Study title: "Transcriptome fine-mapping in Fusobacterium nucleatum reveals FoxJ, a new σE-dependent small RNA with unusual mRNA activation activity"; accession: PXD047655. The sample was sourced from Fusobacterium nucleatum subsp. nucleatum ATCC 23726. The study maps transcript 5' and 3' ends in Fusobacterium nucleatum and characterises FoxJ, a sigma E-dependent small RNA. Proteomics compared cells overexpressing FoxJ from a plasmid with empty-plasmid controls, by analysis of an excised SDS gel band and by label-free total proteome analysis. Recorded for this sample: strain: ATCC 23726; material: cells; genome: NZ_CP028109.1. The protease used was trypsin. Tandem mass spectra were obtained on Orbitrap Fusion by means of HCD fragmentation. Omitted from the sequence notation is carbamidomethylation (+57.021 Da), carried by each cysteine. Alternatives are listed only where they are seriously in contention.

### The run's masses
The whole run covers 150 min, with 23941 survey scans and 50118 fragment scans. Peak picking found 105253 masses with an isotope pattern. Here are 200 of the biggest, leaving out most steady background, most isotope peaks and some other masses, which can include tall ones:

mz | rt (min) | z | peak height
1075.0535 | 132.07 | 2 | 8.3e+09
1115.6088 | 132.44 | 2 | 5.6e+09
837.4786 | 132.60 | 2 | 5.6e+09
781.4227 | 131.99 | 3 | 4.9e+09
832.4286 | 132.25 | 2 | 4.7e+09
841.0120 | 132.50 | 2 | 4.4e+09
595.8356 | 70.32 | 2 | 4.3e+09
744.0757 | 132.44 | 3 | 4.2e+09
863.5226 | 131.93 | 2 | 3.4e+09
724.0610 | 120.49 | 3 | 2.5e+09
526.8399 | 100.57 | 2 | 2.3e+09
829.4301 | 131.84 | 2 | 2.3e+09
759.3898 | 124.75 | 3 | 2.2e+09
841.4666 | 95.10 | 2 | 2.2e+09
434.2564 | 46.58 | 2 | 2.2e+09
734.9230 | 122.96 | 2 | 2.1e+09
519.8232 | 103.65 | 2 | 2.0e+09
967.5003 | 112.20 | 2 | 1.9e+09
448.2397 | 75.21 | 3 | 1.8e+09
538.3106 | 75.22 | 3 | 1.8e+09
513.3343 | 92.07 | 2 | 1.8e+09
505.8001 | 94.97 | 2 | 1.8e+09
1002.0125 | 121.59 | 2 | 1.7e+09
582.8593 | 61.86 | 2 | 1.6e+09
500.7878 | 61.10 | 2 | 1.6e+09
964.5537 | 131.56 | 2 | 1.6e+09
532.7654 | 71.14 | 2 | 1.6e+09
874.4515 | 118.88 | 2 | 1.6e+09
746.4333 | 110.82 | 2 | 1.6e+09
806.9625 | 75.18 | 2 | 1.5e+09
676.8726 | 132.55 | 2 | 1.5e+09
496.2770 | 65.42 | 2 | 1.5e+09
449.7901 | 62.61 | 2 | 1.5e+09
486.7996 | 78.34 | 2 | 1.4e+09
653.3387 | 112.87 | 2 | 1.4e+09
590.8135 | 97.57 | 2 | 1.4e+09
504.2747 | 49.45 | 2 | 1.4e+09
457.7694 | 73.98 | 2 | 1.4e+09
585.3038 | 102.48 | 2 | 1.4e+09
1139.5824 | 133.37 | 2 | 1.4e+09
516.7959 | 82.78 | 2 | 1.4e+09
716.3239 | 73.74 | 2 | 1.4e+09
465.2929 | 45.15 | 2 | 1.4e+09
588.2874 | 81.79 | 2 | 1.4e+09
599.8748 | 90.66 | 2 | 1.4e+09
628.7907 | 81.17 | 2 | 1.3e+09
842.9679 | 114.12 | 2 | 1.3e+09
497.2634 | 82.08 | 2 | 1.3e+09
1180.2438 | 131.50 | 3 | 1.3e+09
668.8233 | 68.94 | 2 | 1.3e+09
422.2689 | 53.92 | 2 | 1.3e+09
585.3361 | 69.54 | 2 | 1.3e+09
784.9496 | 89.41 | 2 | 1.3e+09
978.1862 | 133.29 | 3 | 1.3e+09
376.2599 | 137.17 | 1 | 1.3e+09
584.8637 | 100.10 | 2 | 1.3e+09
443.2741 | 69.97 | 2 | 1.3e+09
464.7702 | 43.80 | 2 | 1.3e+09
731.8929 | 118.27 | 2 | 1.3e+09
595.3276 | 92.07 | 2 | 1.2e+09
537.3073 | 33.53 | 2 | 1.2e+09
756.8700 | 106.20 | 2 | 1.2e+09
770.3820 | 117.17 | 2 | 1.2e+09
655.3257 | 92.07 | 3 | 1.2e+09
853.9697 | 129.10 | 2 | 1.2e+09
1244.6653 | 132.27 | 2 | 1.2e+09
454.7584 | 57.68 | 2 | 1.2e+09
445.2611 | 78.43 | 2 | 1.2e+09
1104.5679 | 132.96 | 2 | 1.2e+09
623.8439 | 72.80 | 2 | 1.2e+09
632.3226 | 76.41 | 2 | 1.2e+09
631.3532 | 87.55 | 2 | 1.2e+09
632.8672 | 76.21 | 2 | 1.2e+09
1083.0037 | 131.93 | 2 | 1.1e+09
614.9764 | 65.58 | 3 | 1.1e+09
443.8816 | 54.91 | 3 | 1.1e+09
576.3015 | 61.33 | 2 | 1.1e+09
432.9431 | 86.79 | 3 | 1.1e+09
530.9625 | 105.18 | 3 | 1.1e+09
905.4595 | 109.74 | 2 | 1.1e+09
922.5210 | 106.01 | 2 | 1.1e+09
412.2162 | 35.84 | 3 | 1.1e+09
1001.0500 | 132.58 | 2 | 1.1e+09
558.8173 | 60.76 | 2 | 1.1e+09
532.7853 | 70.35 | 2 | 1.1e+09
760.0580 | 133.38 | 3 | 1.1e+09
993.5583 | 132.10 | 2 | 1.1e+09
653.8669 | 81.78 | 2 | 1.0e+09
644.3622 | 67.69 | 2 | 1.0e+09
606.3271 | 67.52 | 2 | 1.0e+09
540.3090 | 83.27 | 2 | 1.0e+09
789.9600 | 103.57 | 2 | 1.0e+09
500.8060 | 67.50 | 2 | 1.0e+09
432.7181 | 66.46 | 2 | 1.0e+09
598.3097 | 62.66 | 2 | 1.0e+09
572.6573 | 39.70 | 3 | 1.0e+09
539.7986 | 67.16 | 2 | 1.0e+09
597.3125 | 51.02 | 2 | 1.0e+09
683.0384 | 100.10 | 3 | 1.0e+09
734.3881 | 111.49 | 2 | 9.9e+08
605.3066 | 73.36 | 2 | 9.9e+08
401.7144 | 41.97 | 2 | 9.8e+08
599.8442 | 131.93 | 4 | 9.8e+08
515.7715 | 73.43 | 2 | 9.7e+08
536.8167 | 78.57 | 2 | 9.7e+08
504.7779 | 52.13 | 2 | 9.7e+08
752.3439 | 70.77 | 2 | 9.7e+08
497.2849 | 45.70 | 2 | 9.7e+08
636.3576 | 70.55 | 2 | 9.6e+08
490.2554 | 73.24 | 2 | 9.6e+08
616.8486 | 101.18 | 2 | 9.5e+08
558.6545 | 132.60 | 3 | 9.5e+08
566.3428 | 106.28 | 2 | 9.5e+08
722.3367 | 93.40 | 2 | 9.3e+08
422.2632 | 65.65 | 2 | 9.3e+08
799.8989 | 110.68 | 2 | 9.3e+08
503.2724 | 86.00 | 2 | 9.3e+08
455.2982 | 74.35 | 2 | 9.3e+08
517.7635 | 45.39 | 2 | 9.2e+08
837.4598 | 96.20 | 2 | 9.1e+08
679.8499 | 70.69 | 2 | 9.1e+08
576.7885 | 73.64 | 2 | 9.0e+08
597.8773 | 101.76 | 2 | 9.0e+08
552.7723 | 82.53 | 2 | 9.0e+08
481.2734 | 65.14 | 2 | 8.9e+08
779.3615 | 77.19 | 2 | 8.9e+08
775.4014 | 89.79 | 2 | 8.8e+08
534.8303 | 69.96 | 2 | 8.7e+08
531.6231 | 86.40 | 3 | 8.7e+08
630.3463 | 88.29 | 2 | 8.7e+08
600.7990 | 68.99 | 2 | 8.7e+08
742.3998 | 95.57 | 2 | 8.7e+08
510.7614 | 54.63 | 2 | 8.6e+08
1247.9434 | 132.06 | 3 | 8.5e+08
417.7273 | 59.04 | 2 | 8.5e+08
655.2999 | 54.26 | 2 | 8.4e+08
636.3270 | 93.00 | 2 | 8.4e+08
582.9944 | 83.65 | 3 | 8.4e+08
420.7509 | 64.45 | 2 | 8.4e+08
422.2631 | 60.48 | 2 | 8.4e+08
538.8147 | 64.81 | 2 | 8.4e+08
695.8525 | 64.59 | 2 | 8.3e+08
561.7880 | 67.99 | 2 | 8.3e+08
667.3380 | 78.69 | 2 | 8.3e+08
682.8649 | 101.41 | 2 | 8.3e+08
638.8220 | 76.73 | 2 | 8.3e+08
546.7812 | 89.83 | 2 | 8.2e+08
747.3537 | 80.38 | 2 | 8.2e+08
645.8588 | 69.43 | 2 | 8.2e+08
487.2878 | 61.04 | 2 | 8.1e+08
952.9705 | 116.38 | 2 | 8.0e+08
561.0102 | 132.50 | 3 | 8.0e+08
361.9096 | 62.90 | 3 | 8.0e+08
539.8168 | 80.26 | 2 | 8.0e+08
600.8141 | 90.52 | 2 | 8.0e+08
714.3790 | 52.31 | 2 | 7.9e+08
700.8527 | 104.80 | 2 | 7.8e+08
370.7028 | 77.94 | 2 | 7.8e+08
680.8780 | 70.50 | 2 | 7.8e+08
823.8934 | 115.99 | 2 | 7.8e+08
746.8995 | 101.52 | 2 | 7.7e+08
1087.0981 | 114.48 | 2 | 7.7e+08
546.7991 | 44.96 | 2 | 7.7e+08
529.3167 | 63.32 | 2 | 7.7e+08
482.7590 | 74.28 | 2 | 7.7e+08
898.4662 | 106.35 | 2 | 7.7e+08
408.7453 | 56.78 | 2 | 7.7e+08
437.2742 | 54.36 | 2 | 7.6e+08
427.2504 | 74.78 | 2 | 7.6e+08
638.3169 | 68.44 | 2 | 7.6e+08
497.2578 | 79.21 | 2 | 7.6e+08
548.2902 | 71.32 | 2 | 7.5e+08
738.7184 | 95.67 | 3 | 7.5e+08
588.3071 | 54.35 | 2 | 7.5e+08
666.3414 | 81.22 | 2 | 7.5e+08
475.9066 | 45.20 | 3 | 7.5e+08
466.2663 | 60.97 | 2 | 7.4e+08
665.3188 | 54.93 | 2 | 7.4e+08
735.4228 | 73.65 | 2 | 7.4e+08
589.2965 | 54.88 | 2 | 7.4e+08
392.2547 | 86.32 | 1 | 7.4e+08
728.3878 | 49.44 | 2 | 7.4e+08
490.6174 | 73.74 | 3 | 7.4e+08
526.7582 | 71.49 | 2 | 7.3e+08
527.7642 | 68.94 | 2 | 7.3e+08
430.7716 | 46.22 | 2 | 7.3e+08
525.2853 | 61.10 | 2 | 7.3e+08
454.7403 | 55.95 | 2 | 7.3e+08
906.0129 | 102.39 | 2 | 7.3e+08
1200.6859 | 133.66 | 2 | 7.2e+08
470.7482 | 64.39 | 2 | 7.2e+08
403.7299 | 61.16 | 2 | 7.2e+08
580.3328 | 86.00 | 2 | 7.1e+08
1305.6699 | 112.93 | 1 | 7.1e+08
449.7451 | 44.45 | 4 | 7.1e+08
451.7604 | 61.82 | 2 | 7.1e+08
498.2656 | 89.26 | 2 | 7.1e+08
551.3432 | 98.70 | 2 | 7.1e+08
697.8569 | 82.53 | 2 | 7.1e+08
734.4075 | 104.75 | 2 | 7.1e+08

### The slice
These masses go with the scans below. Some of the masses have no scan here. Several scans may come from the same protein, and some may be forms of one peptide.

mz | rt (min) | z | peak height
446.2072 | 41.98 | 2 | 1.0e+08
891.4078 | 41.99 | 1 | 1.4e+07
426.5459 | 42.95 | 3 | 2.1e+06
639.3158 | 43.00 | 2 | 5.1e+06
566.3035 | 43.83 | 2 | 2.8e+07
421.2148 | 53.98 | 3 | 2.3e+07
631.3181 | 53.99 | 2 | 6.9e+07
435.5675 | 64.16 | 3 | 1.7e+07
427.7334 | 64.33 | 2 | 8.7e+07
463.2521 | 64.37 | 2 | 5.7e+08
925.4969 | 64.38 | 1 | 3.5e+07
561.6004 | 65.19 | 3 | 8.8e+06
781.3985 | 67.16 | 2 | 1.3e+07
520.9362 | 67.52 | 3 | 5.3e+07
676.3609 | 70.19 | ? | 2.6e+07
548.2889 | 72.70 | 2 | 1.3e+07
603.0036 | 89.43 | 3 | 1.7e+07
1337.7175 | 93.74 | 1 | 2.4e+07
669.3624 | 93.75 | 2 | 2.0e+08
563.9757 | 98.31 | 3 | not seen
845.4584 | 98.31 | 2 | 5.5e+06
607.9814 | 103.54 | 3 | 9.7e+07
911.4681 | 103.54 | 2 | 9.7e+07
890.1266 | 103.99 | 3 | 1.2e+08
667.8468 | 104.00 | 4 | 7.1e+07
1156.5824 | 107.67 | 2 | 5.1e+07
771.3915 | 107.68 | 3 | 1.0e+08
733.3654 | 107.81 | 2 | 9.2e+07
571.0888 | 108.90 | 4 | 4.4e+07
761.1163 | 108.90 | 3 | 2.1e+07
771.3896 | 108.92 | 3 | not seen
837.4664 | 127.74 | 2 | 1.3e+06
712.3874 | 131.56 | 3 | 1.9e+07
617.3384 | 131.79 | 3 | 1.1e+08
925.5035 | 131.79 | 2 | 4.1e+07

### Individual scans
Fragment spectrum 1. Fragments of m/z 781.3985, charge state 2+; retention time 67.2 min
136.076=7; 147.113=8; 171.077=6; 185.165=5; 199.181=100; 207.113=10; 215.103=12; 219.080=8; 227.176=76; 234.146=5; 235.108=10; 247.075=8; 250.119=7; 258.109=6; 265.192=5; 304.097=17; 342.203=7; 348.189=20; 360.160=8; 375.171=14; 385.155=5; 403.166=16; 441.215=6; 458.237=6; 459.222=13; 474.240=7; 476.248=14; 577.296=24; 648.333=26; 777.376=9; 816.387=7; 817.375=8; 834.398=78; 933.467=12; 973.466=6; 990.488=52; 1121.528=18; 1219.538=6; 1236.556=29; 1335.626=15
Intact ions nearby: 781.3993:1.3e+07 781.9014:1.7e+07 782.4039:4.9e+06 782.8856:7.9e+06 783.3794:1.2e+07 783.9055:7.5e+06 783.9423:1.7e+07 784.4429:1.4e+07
ID: IIVN[Deamidated]MGVGEATQNSK
Probability correct: 99%
Not ruled out: none
Assigned peaks:
m/z 147.113: y1
m/z 234.146: y2
m/z 348.189: y3
m/z 476.248: y4
m/z 577.296: y5
m/z 648.333: y6
m/z 777.376: y7
m/z 834.398: y8
m/z 933.467: y9
m/z 990.488: y10
m/z 1121.528: y11
m/z 1236.556: y12
m/z 1335.626: y13
m/z 227.176: b2
m/z 458.237: y4-H2O
m/z 459.222: y4-NH3
m/z 816.387: y8-H2O
m/z 817.375: y8-NH3
m/z 973.466: y10-NH3
m/z 1219.538: y12-NH3
m/z 199.181: a2
m/z 215.103: int. VN[Deamidated]
m/z 219.080: int. N[Deamidated]M-CO
m/z 247.075: int. N[Deamidated]M
m/z 258.109: int. GEA
m/z 304.097: int. N[Deamidated]MG
m/z 403.166: int. VN[Deamidated]MG

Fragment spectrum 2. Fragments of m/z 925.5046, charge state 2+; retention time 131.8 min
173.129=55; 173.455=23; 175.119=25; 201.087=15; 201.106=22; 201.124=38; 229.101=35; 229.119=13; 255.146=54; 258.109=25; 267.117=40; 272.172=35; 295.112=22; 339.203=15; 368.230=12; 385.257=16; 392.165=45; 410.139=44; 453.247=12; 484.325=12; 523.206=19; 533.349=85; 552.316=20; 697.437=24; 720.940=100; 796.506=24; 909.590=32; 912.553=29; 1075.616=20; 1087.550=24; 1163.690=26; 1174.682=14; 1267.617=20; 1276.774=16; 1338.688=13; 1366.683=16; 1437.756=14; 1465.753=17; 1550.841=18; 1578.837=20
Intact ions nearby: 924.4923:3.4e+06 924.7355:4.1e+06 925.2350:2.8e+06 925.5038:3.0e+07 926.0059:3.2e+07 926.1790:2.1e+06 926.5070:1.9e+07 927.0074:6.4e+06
ID: MYDFLDRLVNVVLPR
Probability correct: 99%
Not ruled out: none
Assigned peaks:
m/z 175.119: y1
m/z 272.172: y2
m/z 385.257: y3
m/z 484.325: y4
m/z 697.437: y6
m/z 796.506: y7
m/z 909.590: y8
m/z 533.349: y9++
m/z 720.940: y12++
m/z 295.112: b2
m/z 410.139: b3
m/z 1267.617: b10
m/z 1366.683: b11
m/z 1465.753: b12
m/z 1578.837: b13
m/z 255.146: y2-NH3
m/z 368.230: y3-NH3
m/z 1163.690: y10-NH3
m/z 1276.774: y11-NH3
m/z 267.117: a2
m/z 1338.688: a11
m/z 1437.756: a12
m/z 1550.841: a13
m/z 201.124: int. LD-CO
m/z 229.119: int. LD

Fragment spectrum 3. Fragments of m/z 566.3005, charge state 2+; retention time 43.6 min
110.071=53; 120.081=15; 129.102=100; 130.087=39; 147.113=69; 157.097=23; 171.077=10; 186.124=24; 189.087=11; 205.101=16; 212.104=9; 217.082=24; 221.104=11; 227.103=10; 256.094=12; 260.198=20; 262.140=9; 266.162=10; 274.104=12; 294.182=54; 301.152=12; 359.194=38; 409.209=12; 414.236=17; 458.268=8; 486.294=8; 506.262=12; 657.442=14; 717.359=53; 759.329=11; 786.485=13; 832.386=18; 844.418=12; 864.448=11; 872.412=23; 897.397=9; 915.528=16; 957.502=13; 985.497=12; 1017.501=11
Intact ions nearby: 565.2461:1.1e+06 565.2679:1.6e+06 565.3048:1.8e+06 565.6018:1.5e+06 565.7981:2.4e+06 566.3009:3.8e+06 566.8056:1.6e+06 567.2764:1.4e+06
ID: TDEEGRALLK
Probability correct: 90%
Not ruled out: none
Assigned peaks:
m/z 147.113: y1
m/z 260.198: y2
m/z 657.442: y6
m/z 786.485: y7
m/z 915.528: y8
m/z 458.268: y8++
m/z 217.082: b2
m/z 759.329: b7
m/z 872.412: b8
m/z 985.497: b9
m/z 129.102: y1-H2O
m/z 130.087: y1-NH3
m/z 189.087: a2
m/z 844.418: a8
m/z 957.502: a9
Likely interfering peptide: IGKDPNFPDK (2+), giving y2 262.140, y3 359.194, b4 414.236, y4 506.262, y6 717.359, y7 832.386, y9 1017.501

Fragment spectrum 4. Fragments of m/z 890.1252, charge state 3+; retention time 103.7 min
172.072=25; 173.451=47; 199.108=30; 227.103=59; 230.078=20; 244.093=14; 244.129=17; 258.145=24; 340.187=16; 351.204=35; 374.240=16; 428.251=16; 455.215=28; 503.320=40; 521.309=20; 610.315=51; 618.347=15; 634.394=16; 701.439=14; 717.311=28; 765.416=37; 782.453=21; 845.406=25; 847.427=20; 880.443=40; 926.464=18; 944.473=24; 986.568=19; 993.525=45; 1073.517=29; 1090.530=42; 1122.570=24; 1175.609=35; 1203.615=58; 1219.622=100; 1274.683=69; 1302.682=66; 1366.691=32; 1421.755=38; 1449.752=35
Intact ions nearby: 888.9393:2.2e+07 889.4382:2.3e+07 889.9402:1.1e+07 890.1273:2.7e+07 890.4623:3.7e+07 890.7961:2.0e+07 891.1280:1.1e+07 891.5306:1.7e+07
ID: GNYSVGLRDQLVFPEIDFDKVEK
Probability correct: 99%
Not ruled out: none
Assigned peaks:
m/z 503.320: y4
m/z 618.347: y5
m/z 765.416: y6
m/z 880.443: y7
m/z 993.525: y8
m/z 1122.570: y9
m/z 1219.622: y10
m/z 610.315: y10++
m/z 1366.691: y11
m/z 172.072: b2
m/z 1090.530: b10
m/z 1203.615: b11
m/z 1302.682: b12
m/z 1449.752: b13
m/z 258.145: y2-H2O
m/z 1274.683: a12
m/z 1421.755: a13
m/z 199.108: int. PE-CO
m/z 227.103: int. PE
m/z 244.093: int. DQ
m/z 244.129: int. DK
m/z 340.187: int. PEI
m/z 455.215: int. PEID
m/z 717.311: int. PEIDFD

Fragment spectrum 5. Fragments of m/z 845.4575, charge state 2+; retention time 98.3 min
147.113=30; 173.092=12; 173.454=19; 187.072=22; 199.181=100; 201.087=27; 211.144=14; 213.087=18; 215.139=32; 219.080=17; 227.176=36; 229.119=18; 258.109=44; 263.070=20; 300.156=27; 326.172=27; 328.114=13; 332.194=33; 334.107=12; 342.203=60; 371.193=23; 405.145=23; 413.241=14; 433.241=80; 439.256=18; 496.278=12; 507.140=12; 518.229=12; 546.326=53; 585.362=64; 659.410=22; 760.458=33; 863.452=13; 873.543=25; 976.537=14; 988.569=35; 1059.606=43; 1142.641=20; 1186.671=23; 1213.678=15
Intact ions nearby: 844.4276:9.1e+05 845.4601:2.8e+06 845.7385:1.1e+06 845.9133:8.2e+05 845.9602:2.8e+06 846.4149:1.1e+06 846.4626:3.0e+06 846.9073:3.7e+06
ID: LIDAAM[Oxidation]ADLTIITGQK
Probability correct: 99%
Not ruled out: none
Assigned peaks:
m/z 147.113: y1
m/z 332.194: y3
m/z 433.241: y4
m/z 546.326: y5
m/z 659.410: y6
m/z 760.458: y7
m/z 873.543: y8
m/z 988.569: y9
m/z 1059.606: y10
m/z 227.176: b2
m/z 342.203: b3
m/z 413.241: b4
m/z 1142.641: y11-CH4SO
m/z 1213.678: y12-CH4SO
m/z 199.181: a2
m/z 187.072: int. DA
m/z 215.139: int. LT
m/z 219.080: int. AM[Oxidation]
m/z 229.119: int. ID
m/z 258.109: int. DAA
m/z 300.156: int. IDA
m/z 334.107: int. M[Oxidation]AD
m/z 371.193: int. IDAA
m/z 405.145: int. DAAM[Oxidation]

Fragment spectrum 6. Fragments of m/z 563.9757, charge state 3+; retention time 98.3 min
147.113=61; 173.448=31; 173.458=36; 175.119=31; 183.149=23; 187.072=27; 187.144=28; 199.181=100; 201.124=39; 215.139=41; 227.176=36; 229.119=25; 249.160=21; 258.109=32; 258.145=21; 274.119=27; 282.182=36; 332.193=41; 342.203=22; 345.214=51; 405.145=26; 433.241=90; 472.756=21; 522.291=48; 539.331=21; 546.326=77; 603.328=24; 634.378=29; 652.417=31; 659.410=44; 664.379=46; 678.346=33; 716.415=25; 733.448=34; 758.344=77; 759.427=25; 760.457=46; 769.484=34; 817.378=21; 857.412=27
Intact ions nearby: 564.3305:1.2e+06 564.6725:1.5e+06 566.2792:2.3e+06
The same neutral mass as scan 5, at another charge and at about the same time. Shared peaks include that scan's b2, b3, y1, y3, y4, y5, y6 and y7.
ID: LIDAAM[Oxidation]ADLTIITGQK
Probability correct: 99%
Not ruled out: none
Assigned peaks:
m/z 147.113: y1
m/z 332.193: y3
m/z 433.241: y4
m/z 546.326: y5
m/z 659.410: y6
m/z 760.457: y7
m/z 227.176: b2
m/z 342.203: b3
m/z 817.378: b8
m/z 258.145: y2-NH3
m/z 199.181: a2
m/z 258.109: int. DAA
m/z 405.145: int. DAAM[Oxidation]

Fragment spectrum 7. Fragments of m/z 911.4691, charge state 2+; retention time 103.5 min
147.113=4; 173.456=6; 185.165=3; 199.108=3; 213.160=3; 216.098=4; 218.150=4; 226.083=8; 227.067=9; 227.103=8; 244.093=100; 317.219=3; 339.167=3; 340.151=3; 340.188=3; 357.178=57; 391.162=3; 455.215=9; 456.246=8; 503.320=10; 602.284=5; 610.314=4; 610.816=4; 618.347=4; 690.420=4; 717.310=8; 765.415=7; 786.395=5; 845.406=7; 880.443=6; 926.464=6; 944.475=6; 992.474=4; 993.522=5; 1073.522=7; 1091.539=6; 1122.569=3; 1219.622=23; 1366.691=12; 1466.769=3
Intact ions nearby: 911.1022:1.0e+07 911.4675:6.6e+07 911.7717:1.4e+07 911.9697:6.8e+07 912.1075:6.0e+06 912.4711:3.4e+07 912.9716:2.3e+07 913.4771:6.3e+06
Compared with scan 4, this peptide measures about 846.43 Da lighter. Shared peaks include that scan's y5, y6, y7, y8, y9, y10, y10++ and y11. Moved by the same mass: that scan's b10 to 244.093 (b2 here), b11 to 357.178 (b3 here), b12 to 456.246 (b4 here).
ID: DQLVFPEIDFDKVEK
Probability correct: 99%
Not ruled out: none
Assigned peaks:
m/z 147.113: y1
m/z 503.320: y4
m/z 618.347: y5
m/z 765.415: y6
m/z 880.443: y7
m/z 993.522: y8
m/z 1122.569: y9
m/z 1219.622: y10
m/z 610.314: y10++
m/z 1366.691: y11
m/z 244.093: b2
m/z 357.178: b3
m/z 456.246: b4
m/z 226.083: b2-H2O
m/z 227.067: b2-NH3
m/z 339.167: b3-H2O
m/z 340.151: b3-NH3
m/z 216.098: a2
m/z 185.165: int. LV-CO
m/z 199.108: int. PE-CO
m/z 213.160: int. LV
m/z 227.103: int. PE
m/z 340.188: int. PEI
m/z 455.215: int. PEID
m/z 602.284: int. PEIDF
m/z 717.310: int. PEIDFD
m/z 610.816: y10++ iso1

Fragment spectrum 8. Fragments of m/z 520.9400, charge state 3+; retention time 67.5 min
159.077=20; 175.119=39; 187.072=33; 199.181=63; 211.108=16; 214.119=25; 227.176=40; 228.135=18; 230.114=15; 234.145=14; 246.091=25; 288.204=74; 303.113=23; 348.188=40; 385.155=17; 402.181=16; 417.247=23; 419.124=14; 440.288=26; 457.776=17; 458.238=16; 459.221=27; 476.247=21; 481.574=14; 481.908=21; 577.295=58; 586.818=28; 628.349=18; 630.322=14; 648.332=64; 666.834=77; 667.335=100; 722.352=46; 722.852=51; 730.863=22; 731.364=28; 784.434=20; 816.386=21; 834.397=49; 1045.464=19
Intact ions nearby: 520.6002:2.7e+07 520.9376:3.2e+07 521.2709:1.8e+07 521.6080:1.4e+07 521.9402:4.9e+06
Relative to scan 1, this peptide measures about 0.98 Da lighter. The peaks in common include scan 1's b2, y2, y3, y4, y5, y6 and y8.
ID: IIVNMGVGEATQNSK
Probability correct: 99%
Not ruled out: none
Assigned peaks:
m/z 234.145: y2
m/z 348.188: y3
m/z 476.247: y4
m/z 577.295: y5
m/z 648.332: y6
m/z 834.397: y8
m/z 227.176: b2
m/z 440.288: b4
m/z 628.349: b6
m/z 784.434: b8
m/z 458.238: y4-H2O
m/z 459.221: y4-NH3
m/z 230.114: y4-NH3++
m/z 630.322: y6-H2O
m/z 816.386: y8-H2O
m/z 199.181: a2
m/z 214.119: int. GVG
m/z 303.113: int. NMG
m/z 402.181: int. VNMG

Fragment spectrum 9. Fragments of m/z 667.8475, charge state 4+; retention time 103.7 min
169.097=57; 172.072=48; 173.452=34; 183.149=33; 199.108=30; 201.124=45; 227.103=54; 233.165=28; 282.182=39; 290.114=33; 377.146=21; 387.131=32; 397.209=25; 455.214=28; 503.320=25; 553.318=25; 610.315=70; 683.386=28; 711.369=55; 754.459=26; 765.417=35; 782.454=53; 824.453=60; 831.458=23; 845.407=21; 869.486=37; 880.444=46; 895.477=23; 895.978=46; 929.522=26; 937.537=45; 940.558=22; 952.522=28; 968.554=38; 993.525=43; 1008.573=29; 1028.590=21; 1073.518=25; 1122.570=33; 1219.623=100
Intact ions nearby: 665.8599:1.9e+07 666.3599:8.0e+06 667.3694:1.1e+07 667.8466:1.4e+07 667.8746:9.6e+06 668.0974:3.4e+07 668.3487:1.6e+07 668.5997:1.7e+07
The same neutral mass as scan 4, at another charge and at about the same time. Shared peaks include scan 4's b2, y4, y6, y7, y8, y9, y10 and y10++.
ID: GNYSVGLRDQLVFPEIDFDKVEK
Probability correct: 90%
Not ruled out: none
Assigned peaks:
m/z 503.320: y4
m/z 765.417: y6
m/z 880.444: y7
m/z 993.525: y8
m/z 1122.570: y9
m/z 1219.623: y10
m/z 610.315: y10++
m/z 172.072: b2
m/z 455.214: int. PEID

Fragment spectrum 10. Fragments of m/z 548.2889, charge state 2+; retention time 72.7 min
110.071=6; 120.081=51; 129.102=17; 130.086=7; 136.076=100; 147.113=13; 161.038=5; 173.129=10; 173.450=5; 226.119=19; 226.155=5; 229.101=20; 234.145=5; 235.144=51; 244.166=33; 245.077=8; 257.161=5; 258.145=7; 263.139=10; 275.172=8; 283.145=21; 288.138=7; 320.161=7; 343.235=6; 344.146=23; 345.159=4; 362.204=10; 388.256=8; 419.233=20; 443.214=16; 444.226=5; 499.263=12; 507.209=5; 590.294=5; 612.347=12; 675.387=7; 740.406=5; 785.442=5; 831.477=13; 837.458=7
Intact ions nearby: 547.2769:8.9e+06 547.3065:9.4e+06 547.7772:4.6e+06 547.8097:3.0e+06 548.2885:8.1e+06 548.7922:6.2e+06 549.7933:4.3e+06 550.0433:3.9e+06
ID: FYDEVVVPK
Probability correct: 99%
Not ruled out: none
Assigned peaks:
m/z 147.113: y1
m/z 244.166: y2
m/z 343.235: y3
m/z 785.442: y7
m/z 129.102: y1-H2O
m/z 130.086: y1-NH3
m/z 226.155: y2-H2O
m/z 283.145: a2
m/z 245.077: int. DE
m/z 344.146: int. DEV
m/z 443.214: int. DEVV
m/z 507.209: int. YDEV
m/z 120.081: imm F
m/z 136.076: imm Y
Likely interfering peptide: YVGVGMVIQK (2+), giving b2 263.139, y2 275.172, b3 320.161, y3 388.256, y6 675.387, y8 831.477

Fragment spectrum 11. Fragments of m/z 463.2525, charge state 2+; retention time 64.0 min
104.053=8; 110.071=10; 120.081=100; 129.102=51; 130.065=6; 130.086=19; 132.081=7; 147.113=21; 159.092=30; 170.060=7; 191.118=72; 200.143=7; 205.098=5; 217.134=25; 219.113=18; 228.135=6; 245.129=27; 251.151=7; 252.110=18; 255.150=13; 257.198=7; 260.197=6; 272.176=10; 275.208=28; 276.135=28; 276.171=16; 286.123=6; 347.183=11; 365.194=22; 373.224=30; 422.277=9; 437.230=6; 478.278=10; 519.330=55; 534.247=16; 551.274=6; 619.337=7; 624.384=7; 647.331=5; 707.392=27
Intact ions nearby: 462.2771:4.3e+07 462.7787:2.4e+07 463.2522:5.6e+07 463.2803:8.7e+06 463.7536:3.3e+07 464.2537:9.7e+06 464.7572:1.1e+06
ID: AFGMPFKK
Probability correct: 99%
Not ruled out: none
Assigned peaks:
m/z 147.113: y1
m/z 275.208: y2
m/z 422.277: y3
m/z 519.330: y4
m/z 707.392: y6
m/z 219.113: b2
m/z 276.135: b3
m/z 129.102: y1-H2O
m/z 130.086: y1-NH3
m/z 257.198: y2-H2O
m/z 191.118: a2
m/z 205.098: int. FG
m/z 217.134: int. PF-CO
m/z 245.129: int. PF
m/z 276.171: int. FK
m/z 286.123: int. GMP
m/z 373.224: int. PFK
m/z 104.053: imm M
m/z 120.081: imm F

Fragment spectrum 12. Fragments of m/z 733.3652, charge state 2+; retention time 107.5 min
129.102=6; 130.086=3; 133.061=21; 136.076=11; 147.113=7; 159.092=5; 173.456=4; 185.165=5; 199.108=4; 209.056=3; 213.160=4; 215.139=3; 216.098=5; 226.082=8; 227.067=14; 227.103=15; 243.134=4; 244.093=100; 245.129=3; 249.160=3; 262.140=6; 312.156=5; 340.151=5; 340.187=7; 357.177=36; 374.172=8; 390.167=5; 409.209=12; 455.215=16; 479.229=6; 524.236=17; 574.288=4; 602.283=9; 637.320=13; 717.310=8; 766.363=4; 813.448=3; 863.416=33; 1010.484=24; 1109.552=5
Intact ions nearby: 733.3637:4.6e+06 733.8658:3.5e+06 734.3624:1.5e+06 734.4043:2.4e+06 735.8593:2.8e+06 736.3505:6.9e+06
Relative to scan 7, this peptide measures about 356.21 Da lighter. The peaks in common include that scan's b2, b3 and y1. Moved by the same mass: scan 7's y5 to 262.140 (y2 here), y6 to 409.209 (y3 here), y7 to 524.236 (y4 here), y8 to 637.320 (y5 here), y9 to 766.363 (y6 here).
ID: DQLVFPEIDFDK
Probability correct: 99%
Not ruled out: none
Assigned peaks:
m/z 147.113: y1
m/z 262.140: y2
m/z 409.209: y3
m/z 524.236: y4
m/z 637.320: y5
m/z 766.363: y6
m/z 863.416: y7
m/z 1010.484: y8
m/z 1109.552: y9
m/z 244.093: b2
m/z 357.177: b3
m/z 129.102: y1-H2O
m/z 130.086: y1-NH3
m/z 226.082: b2-H2O
m/z 227.067: b2-NH3
m/z 340.151: b3-NH3
m/z 216.098: a2
m/z 185.165: int. LV-CO
m/z 199.108: int. PE-CO
m/z 213.160: int. LV
m/z 215.139: int. EI-CO
m/z 227.103: int. PE
m/z 243.134: int. EI
m/z 245.129: int. FP
m/z 340.187: int. PEI
m/z 374.172: int. FPE
m/z 455.215: int. PEID
m/z 602.283: int. PEIDF
m/z 717.310: int. PEIDFD

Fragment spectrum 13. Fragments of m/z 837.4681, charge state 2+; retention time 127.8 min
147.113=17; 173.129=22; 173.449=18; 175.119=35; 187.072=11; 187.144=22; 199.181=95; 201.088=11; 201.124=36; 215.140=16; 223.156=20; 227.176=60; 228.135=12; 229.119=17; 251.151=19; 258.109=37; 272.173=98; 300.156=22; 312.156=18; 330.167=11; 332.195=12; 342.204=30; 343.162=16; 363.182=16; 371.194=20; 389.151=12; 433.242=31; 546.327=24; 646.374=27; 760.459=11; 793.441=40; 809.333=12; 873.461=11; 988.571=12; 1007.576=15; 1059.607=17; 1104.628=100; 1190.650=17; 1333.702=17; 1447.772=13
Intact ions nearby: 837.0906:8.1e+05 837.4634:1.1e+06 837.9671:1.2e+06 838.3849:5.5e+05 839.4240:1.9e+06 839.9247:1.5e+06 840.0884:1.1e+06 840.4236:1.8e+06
Relative to scan 5, the neutral mass is about 15.98 Da lighter. Recurring here: that scan's b3, y1, y3, y4, y5, y7, y9 and y10.
ID: LIDAAMADLTIITGQK
Probability correct: 90%
Not ruled out: none
Assigned peaks:
m/z 147.113: y1
m/z 332.195: y3
m/z 433.242: y4
m/z 546.327: y5
m/z 760.459: y7
m/z 988.571: y9
m/z 1059.607: y10
m/z 1190.650: y11
m/z 227.176: b2
m/z 342.204: b3
m/z 199.181: a2
m/z 258.109: int. DAA
m/z 300.156: int. IDA
m/z 312.156: int. DLT-H2O
m/z 330.167: int. DLT
m/z 371.194: int. IDAA
m/z 389.151: int. DAAM

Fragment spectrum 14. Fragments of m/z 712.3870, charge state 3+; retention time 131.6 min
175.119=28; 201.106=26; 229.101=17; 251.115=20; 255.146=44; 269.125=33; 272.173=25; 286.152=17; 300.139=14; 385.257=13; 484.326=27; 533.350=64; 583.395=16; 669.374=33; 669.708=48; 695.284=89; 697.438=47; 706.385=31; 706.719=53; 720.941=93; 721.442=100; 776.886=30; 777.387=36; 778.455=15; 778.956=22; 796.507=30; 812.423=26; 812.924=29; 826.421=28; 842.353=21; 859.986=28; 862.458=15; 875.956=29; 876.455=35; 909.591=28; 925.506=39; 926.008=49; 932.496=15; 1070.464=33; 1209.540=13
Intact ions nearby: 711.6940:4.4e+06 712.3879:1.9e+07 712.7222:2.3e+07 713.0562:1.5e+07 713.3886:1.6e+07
Compared with scan 2, the neutral mass is about 285.14 Da heavier. Shared peaks include scan 2's y2, y3, y4, y6, y7, y8, y9++ and y12++. Shifted by that mass: scan 2's b3 to 695.284 (b5 here).
ID: ERMYDFLDRLVNVVLPR
Probability correct: 99%
Not ruled out: none
Assigned peaks:
m/z 175.119: y1
m/z 272.173: y2
m/z 385.257: y3
m/z 484.326: y4
m/z 583.395: y5
m/z 697.438: y6
m/z 796.507: y7
m/z 909.591: y8
m/z 533.350: y9++
m/z 720.941: y12++
m/z 778.455: y13++
m/z 859.986: y14++
m/z 925.506: y15++
m/z 669.374: y16+++
m/z 286.152: b2
m/z 695.284: b5
m/z 842.353: b6
m/z 1070.464: b8
m/z 776.886: b12++
m/z 826.421: b13++
m/z 875.956: b14++
m/z 932.496: b15++
m/z 255.146: y2-NH3
m/z 269.125: b2-NH3
m/z 1209.540: b9-NH3
m/z 706.385: precursor-H2O+++
m/z 706.719: precursor-NH3+++
m/z 669.708: y16+++ iso1
m/z 721.442: y12++ iso1
m/z 777.387: b12++ iso1
m/z 778.956: y13++ iso1
m/z 876.455: b14++ iso1
m/z 926.008: y15++ iso1

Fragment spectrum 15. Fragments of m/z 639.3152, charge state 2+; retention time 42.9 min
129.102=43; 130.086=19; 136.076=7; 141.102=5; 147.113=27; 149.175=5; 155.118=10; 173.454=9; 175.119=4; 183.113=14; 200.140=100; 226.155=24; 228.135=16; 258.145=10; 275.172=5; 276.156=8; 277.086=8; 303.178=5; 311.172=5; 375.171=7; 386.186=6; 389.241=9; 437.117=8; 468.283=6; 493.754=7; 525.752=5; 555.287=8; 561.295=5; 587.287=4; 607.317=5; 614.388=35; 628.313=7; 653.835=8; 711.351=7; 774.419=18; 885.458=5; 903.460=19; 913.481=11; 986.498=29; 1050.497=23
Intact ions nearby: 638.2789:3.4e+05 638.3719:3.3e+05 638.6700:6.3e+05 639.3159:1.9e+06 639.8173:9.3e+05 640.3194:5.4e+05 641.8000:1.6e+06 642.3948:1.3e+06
ID: NIM[Oxidation]ECPKLEK
Probability correct: 99%
Not ruled out: none
Assigned peaks:
m/z 147.113: y1
m/z 276.156: y2
m/z 389.241: y3
m/z 614.388: y5
m/z 774.419: y6
m/z 903.460: y7
m/z 1050.497: y8
m/z 525.752: y8++
m/z 228.135: b2
m/z 375.171: b3
m/z 129.102: y1-H2O
m/z 130.086: y1-NH3
m/z 258.145: y2-H2O
m/z 885.458: y7-H2O
m/z 986.498: y8-CH4SO
m/z 493.754: y8-CH4SO++
m/z 311.172: b3-CH4SO
m/z 200.140: a2
m/z 607.317: precursor-CH4SO++
m/z 226.155: int. PK
m/z 277.086: int. M[Oxidation]E
m/z 386.186: int. CPK
m/z 437.117: int. M[Oxidation]EC
m/z 468.283: int. PKLE

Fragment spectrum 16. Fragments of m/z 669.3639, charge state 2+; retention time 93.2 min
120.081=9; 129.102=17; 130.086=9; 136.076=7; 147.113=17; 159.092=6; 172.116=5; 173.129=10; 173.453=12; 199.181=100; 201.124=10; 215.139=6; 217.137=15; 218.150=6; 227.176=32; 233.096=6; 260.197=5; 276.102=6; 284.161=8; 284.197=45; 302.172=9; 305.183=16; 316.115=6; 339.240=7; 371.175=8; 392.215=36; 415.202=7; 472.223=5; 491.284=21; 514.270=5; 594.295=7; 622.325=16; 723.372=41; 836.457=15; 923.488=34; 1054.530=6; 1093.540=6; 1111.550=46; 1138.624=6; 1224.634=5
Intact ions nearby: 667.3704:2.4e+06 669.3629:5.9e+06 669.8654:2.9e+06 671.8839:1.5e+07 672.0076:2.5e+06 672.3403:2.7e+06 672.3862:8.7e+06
ID: LLGMSITMVSSAK
Probability correct: 99%
Not ruled out: none
Assigned peaks:
m/z 147.113: y1
m/z 218.150: y2
m/z 305.183: y3
m/z 392.215: y4
m/z 491.284: y5
m/z 622.325: y6
m/z 723.372: y7
m/z 836.457: y8
m/z 923.488: y9
m/z 1054.530: y10
m/z 1111.550: y11
m/z 1224.634: y12
m/z 227.176: b2
m/z 284.197: b3
m/z 129.102: y1-H2O
m/z 130.086: y1-NH3
m/z 201.124: y2-NH3
m/z 1093.540: y11-H2O
m/z 199.181: a2
m/z 215.139: int. IT
m/z 233.096: int. TM
m/z 276.102: int. GMS
m/z 284.161: int. SIT-H2O
m/z 302.172: int. SIT

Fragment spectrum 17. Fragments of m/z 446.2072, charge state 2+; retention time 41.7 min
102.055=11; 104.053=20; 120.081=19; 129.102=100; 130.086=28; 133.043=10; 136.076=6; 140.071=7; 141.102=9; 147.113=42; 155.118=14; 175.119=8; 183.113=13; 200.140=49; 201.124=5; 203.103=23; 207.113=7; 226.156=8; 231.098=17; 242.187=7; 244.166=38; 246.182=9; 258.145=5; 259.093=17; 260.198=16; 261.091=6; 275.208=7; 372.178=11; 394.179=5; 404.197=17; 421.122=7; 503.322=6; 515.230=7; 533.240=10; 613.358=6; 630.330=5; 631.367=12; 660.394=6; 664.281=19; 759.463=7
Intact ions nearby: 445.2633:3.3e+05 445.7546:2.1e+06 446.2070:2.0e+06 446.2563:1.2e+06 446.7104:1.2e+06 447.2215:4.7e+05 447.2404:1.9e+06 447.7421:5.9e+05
ID: NIMECPK
Probability correct: 99%
Not ruled out: none
Assigned peaks:
m/z 147.113: y1
m/z 244.166: y2
m/z 404.197: y3
m/z 533.240: y4
m/z 664.281: y5
m/z 129.102: y1-H2O
m/z 130.086: y1-NH3
m/z 226.156: y2-H2O
m/z 515.230: y4-H2O
m/z 200.140: a2
m/z 421.122: int. MEC
m/z 102.055: imm E
m/z 104.053: imm M
m/z 133.043: imm C(cam)

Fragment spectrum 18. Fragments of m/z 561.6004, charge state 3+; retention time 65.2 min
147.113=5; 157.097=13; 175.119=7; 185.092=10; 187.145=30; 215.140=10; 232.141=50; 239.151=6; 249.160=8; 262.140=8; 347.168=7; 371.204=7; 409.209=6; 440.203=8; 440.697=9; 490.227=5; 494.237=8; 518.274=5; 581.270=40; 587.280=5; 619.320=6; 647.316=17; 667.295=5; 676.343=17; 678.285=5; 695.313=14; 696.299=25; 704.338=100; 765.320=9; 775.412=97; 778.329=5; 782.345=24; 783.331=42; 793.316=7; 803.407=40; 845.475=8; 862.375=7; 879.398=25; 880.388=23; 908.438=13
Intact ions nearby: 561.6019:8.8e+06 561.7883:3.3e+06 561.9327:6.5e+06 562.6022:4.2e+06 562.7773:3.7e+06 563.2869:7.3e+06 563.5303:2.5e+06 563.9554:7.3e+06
ID: VRDFEGVPSNSFDGR isolated at M+1
Probability correct: 70%
Not ruled out: VRDFEGVPSN[Deamidated]SFDGR - 15%
Assigned peaks (first sequence):
m/z 175.119: y1
m/z 232.141: y2
m/z 347.168: y3
m/z 494.237: y4
m/z 581.270: y5
m/z 695.313: y6
m/z 782.345: y7
m/z 879.398: y8
m/z 440.203: y8++
m/z 371.204: b3
m/z 518.274: b4
m/z 647.316: b5
m/z 704.338: b6
m/z 803.407: b7
m/z 678.285: y6-NH3
m/z 765.320: y7-NH3
m/z 862.375: y8-NH3
m/z 239.151: b2-NH3
m/z 619.320: a5
m/z 676.343: a6
m/z 775.412: a7
m/z 157.097: int. GV
m/z 185.092: int. PS

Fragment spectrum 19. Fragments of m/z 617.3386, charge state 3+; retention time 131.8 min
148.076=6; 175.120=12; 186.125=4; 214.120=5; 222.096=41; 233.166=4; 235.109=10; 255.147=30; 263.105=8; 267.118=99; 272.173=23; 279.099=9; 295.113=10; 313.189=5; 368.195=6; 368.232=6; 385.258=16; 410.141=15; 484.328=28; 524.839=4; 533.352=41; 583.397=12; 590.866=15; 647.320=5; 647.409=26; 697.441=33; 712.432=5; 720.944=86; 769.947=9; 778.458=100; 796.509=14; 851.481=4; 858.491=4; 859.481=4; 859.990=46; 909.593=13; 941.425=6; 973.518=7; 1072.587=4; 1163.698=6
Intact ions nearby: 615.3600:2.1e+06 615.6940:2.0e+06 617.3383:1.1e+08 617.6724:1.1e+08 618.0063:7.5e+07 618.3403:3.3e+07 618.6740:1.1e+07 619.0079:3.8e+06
Same neutral mass as scan 2, in a different charge state and at about the same time. Recurring here: scan 2's y2, y3, y4, y6, y7, y8, y9++ and y12++.
ID: MYDFLDRLVNVVLPR
Probability correct: 99%
Not ruled out: none
Assigned peaks:
m/z 175.120: y1
m/z 272.173: y2
m/z 385.258: y3
m/z 484.328: y4
m/z 583.397: y5
m/z 697.441: y6
m/z 796.509: y7
m/z 909.593: y8
m/z 533.352: y9++
m/z 590.866: y10++
m/z 647.409: y11++
m/z 720.944: y12++
m/z 778.458: y13++
m/z 859.990: y14++
m/z 295.113: b2
m/z 410.141: b3
m/z 941.425: b7
m/z 255.147: y2-NH3
m/z 368.232: y3-NH3
m/z 524.839: y9-NH3++
m/z 1163.698: y10-NH3
m/z 712.432: y12-NH3++
m/z 769.947: y13-NH3++
m/z 851.481: y14-NH3++
m/z 267.118: a2
m/z 186.125: int. VN-CO
m/z 214.120: int. VN
m/z 235.109: int. DF-CO
m/z 263.105: int. DF
m/z 279.099: int. YD
m/z 313.189: int. VNV

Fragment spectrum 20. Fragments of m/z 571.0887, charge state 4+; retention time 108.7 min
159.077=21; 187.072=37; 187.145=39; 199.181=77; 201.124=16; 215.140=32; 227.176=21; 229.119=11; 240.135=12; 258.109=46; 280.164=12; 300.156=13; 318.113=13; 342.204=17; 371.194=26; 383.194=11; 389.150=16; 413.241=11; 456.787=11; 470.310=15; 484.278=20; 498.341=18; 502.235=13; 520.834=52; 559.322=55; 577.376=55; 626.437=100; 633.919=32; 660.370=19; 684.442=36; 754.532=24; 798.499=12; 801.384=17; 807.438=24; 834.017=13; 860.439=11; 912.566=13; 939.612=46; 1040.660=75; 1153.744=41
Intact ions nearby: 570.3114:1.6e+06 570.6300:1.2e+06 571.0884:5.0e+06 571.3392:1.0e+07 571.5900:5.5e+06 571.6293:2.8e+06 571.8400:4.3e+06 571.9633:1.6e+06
Relative to scan 13, the neutral mass is about 607.40 Da heavier. The peaks in common include that scan's b2 and b3. Shifted by that mass: that scan's y1 to 754.532 (y6 here), y3 to 939.612 (y8 here), y4 to 1040.660 (y9 here), y5 to 1153.744 (y10 here).
ID: LIDAAMADLTIITGQKPLLRK
Probability correct: 99%
Not ruled out: none
Assigned peaks:
m/z 626.437: y5
m/z 754.532: y6
m/z 939.612: y8
m/z 470.310: y8++
m/z 1040.660: y9
m/z 520.834: y9++
m/z 1153.744: y10
m/z 577.376: y10++
m/z 633.919: y11++
m/z 684.442: y12++
m/z 798.499: y14++
m/z 834.017: y15++
m/z 227.176: b2
m/z 342.204: b3
m/z 413.241: b4
m/z 484.278: b5
m/z 801.384: b8
m/z 199.181: a2
m/z 159.077: int. TG
m/z 187.072: int. DA
m/z 187.145: int. LT-CO
m/z 201.124: int. ID-CO
m/z 215.140: int. LT
m/z 229.119: int. ID
m/z 258.109: int. DAA
m/z 300.156: int. IDA
m/z 318.113: int. MAD
m/z 371.194: int. IDAA
m/z 389.150: int. DAAM

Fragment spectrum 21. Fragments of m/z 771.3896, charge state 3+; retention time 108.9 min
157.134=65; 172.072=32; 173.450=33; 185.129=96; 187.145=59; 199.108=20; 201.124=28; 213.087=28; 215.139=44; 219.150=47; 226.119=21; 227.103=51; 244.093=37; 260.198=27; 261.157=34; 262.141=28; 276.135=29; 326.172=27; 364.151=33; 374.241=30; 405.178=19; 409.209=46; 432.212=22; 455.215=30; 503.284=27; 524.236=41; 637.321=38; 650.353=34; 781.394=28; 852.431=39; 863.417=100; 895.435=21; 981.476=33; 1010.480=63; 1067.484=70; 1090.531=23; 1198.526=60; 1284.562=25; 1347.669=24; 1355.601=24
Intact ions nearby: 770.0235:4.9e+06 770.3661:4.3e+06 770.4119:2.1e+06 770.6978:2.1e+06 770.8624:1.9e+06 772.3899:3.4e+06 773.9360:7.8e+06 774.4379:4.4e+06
Relative to scan 4, this peptide measures about 356.21 Da lighter. The peaks in common include that scan's b2 and b10. Moved by the same mass: scan 4's y5 to 262.141 (y2 here), y6 to 409.209 (y3 here), y7 to 524.236 (y4 here), y8 to 637.321 (y5 here), y10 to 863.417 (y7 here).
ID: GNYSVGLRDQLVFPEIDFDK
Probability correct: 90%
Not ruled out: none
Assigned peaks:
m/z 262.141: y2
m/z 409.209: y3
m/z 524.236: y4
m/z 637.321: y5
m/z 863.417: y7
m/z 432.212: y7++
m/z 1010.480: y8
m/z 172.072: b2
m/z 1090.531: b10
m/z 455.215: int. PEID

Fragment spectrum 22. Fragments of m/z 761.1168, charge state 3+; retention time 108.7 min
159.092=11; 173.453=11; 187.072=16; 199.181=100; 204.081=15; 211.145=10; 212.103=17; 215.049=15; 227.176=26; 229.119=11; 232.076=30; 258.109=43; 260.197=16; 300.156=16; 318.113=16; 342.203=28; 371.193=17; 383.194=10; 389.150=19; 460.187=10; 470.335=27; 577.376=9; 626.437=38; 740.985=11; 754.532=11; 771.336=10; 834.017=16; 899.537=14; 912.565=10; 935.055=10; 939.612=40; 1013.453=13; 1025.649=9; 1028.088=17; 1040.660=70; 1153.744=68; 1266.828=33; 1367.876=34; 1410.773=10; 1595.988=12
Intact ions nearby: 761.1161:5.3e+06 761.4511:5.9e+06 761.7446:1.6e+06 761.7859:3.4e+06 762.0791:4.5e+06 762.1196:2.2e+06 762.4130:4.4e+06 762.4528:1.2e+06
Same neutral mass as scan 20, at another charge and at about the same time. Recurring here: scan 20's b3, y5, y6, y8, y9, y10, y10++ and y15++.
ID: LIDAAMADLTIITGQKPLLRK
Probability correct: 99%
Not ruled out: none
Assigned peaks:
m/z 626.437: y5
m/z 754.532: y6
m/z 939.612: y8
m/z 1040.660: y9
m/z 1153.744: y10
m/z 577.376: y10++
m/z 1266.828: y11
m/z 1367.876: y12
m/z 740.985: y13++
m/z 1595.988: y14
m/z 834.017: y15++
m/z 899.537: y16++
m/z 935.055: y17++
m/z 1028.088: y19++
m/z 227.176: b2
m/z 342.203: b3
m/z 199.181: a2
m/z 187.072: int. DA
m/z 211.145: int. PL
m/z 229.119: int. ID
m/z 258.109: int. DAA
m/z 300.156: int. IDA
m/z 318.113: int. MAD
m/z 371.193: int. IDAA
m/z 389.150: int. DAAM

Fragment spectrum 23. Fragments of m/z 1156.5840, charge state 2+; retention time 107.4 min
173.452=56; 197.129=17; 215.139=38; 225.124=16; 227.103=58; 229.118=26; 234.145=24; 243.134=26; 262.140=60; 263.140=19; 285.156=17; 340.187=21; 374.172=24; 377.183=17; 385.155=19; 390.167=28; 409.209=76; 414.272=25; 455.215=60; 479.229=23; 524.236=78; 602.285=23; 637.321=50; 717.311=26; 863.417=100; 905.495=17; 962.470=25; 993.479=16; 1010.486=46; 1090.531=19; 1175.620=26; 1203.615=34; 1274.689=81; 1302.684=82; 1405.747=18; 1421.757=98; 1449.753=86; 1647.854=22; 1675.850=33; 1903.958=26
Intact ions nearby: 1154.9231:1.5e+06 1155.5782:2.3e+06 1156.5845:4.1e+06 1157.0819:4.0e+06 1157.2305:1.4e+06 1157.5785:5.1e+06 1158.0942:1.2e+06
Same neutral mass as scan 21, in a different charge state, but 2 min earlier. Recurring here: scan 21's b10, y2, y3, y4, y5, y7 and y8.
ID: GNYSVGLRDQLVFPEIDFDK
Probability correct: 90%
Not ruled out: none
Assigned peaks:
m/z 262.140: y2
m/z 409.209: y3
m/z 524.236: y4
m/z 637.321: y5
m/z 863.417: y7
m/z 1010.486: y8
m/z 962.470: b9
m/z 1090.531: b10
m/z 1203.615: b11
m/z 1302.684: b12
m/z 1449.753: b13
m/z 1675.850: b15
m/z 1903.958: b17
m/z 1175.620: a11
m/z 1274.689: a12
m/z 1421.757: a13
m/z 1647.854: a15
m/z 215.139: int. EI-CO
m/z 225.124: int. EI-H2O
m/z 227.103: int. PE
m/z 229.118: int. ID
m/z 243.134: int. EI
m/z 340.187: int. PEI
m/z 374.172: int. FPE
m/z 455.215: int. PEID
m/z 602.285: int. PEIDF
m/z 717.311: int. PEIDFD

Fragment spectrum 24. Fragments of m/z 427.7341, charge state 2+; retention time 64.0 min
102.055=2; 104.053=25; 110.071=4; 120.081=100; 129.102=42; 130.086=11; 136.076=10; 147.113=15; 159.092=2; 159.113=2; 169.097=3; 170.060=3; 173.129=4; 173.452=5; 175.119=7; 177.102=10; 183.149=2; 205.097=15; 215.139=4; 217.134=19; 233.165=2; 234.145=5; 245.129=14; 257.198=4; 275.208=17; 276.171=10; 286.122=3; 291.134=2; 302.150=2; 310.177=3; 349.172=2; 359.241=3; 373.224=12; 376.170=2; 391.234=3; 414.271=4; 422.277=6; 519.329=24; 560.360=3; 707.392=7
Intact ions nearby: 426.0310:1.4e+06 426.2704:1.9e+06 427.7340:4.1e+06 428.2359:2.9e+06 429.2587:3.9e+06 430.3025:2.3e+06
Compared with scan 11, the neutral mass is about 71.04 Da lighter. The peaks in common include that scan's y1, y2, y3, y4 and y6. Shifted by that mass: that scan's b3 to 205.097 (b2 here).
ID: FGMPFKK
Probability correct: 99%
Not ruled out: none
Assigned peaks:
m/z 147.113: y1
m/z 275.208: y2
m/z 422.277: y3
m/z 519.329: y4
m/z 707.392: y6
m/z 205.097: b2
m/z 129.102: y1-H2O
m/z 130.086: y1-NH3
m/z 257.198: y2-H2O
m/z 177.102: a2
m/z 217.134: int. PF-CO
m/z 245.129: int. PF
m/z 276.171: int. FK
m/z 286.122: int. GMP
m/z 373.224: int. PFK
m/z 376.170: int. MPF
m/z 104.053: imm M
m/z 120.081: imm F

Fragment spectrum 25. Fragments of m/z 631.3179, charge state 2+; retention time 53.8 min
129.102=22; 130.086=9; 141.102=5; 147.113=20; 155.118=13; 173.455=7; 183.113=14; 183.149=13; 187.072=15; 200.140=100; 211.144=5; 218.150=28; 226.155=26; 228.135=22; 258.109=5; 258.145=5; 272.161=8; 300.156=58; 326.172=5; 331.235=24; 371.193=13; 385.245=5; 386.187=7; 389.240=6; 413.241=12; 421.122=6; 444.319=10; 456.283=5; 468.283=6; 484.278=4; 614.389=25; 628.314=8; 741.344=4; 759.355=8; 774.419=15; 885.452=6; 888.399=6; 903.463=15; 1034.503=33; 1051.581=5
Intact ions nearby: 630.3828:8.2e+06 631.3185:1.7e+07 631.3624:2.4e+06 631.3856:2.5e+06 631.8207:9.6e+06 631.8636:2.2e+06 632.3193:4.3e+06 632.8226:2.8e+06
Against scan 15, this peptide measures about 15.99 Da lighter. The peaks in common include scan 15's b2, y1, y3, y5, y6 and y7. Shifted by that mass: that scan's y8 to 1034.503.
ID: NIMECPKLEK
Probability correct: 99%
Not ruled out: none
Assigned peaks:
m/z 147.113: y1
m/z 389.240: y3
m/z 614.389: y5
m/z 774.419: y6
m/z 903.463: y7
m/z 1034.503: y8
m/z 228.135: b2
m/z 129.102: y1-H2O
m/z 130.086: y1-NH3
m/z 258.145: y2-H2O
m/z 885.452: y7-H2O
m/z 200.140: a2
m/z 226.155: int. PK
m/z 386.187: int. CPK
m/z 421.122: int. MEC
m/z 468.283: int. PKLE

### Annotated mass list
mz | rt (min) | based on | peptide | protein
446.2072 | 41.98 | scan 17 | NIMECPK | rplE
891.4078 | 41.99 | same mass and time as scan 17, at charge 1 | NIMECPK | rplE
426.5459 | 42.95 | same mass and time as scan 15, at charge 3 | NIM[Oxidation]ECPKLEK | rplE
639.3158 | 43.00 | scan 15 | NIM[Oxidation]ECPKLEK | rplE
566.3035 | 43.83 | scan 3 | TDEEGRALLK | rplE
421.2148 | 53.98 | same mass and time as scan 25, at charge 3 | NIMECPKLEK | rplE
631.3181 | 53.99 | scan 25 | NIMECPKLEK | rplE
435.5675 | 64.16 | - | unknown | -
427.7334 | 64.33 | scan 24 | FGMPFKK | rplE
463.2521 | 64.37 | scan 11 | AFGMPFKK | rplE
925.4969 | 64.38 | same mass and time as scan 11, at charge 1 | AFGMPFKK | rplE
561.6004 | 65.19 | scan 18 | VRDFEGVPSNSFDGR isolated at M+1 (uncertain) | rplE
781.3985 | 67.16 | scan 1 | IIVN[Deamidated]MGVGEATQNSK | rplE
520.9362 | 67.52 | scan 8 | IIVNMGVGEATQNSK | rplE
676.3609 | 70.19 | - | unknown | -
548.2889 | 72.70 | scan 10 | FYDEVVVPK | rplE
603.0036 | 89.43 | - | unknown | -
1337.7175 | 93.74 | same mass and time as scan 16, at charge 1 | LLGMSITMVSSAK | rplE
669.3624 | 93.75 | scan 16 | LLGMSITMVSSAK | rplE
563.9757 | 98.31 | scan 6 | LIDAAM[Oxidation]ADLTIITGQK | rplE
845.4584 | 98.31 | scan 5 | LIDAAM[Oxidation]ADLTIITGQK | rplE
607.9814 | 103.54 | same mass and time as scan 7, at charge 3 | DQLVFPEIDFDKVEK | rplE
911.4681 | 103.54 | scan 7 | DQLVFPEIDFDKVEK | rplE
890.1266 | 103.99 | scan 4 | GNYSVGLRDQLVFPEIDFDKVEK | rplE
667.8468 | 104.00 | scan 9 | GNYSVGLRDQLVFPEIDFDKVEK | rplE
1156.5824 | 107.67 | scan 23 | GNYSVGLRDQLVFPEIDFDK | rplE
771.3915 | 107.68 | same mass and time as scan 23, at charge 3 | GNYSVGLRDQLVFPEIDFDK | rplE
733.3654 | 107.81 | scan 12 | DQLVFPEIDFDK | rplE
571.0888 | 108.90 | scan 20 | LIDAAMADLTIITGQKPLLRK | rplE
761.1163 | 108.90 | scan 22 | LIDAAMADLTIITGQKPLLRK | rplE
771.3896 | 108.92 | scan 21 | GNYSVGLRDQLVFPEIDFDK | rplE
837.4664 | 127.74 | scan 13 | LIDAAMADLTIITGQK | rplE
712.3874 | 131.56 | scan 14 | ERMYDFLDRLVNVVLPR | rplE
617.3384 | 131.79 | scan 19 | MYDFLDRLVNVVLPR | rplE
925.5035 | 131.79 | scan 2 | MYDFLDRLVNVVLPR | rplE

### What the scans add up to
- Scans 1, 2, 3, 4, 5, 6, 7, 8, 9, 10, 11, 12, 13, 14, 15, 16, 17, 18, 19, 20, 21, 22, 23, 24 and 25: 17 peptides of Large ribosomal subunit protein uL5 (rplE, Q8RIG8). These scans cover residues 11-19, 28-73 and 98-183 of its 183 residues.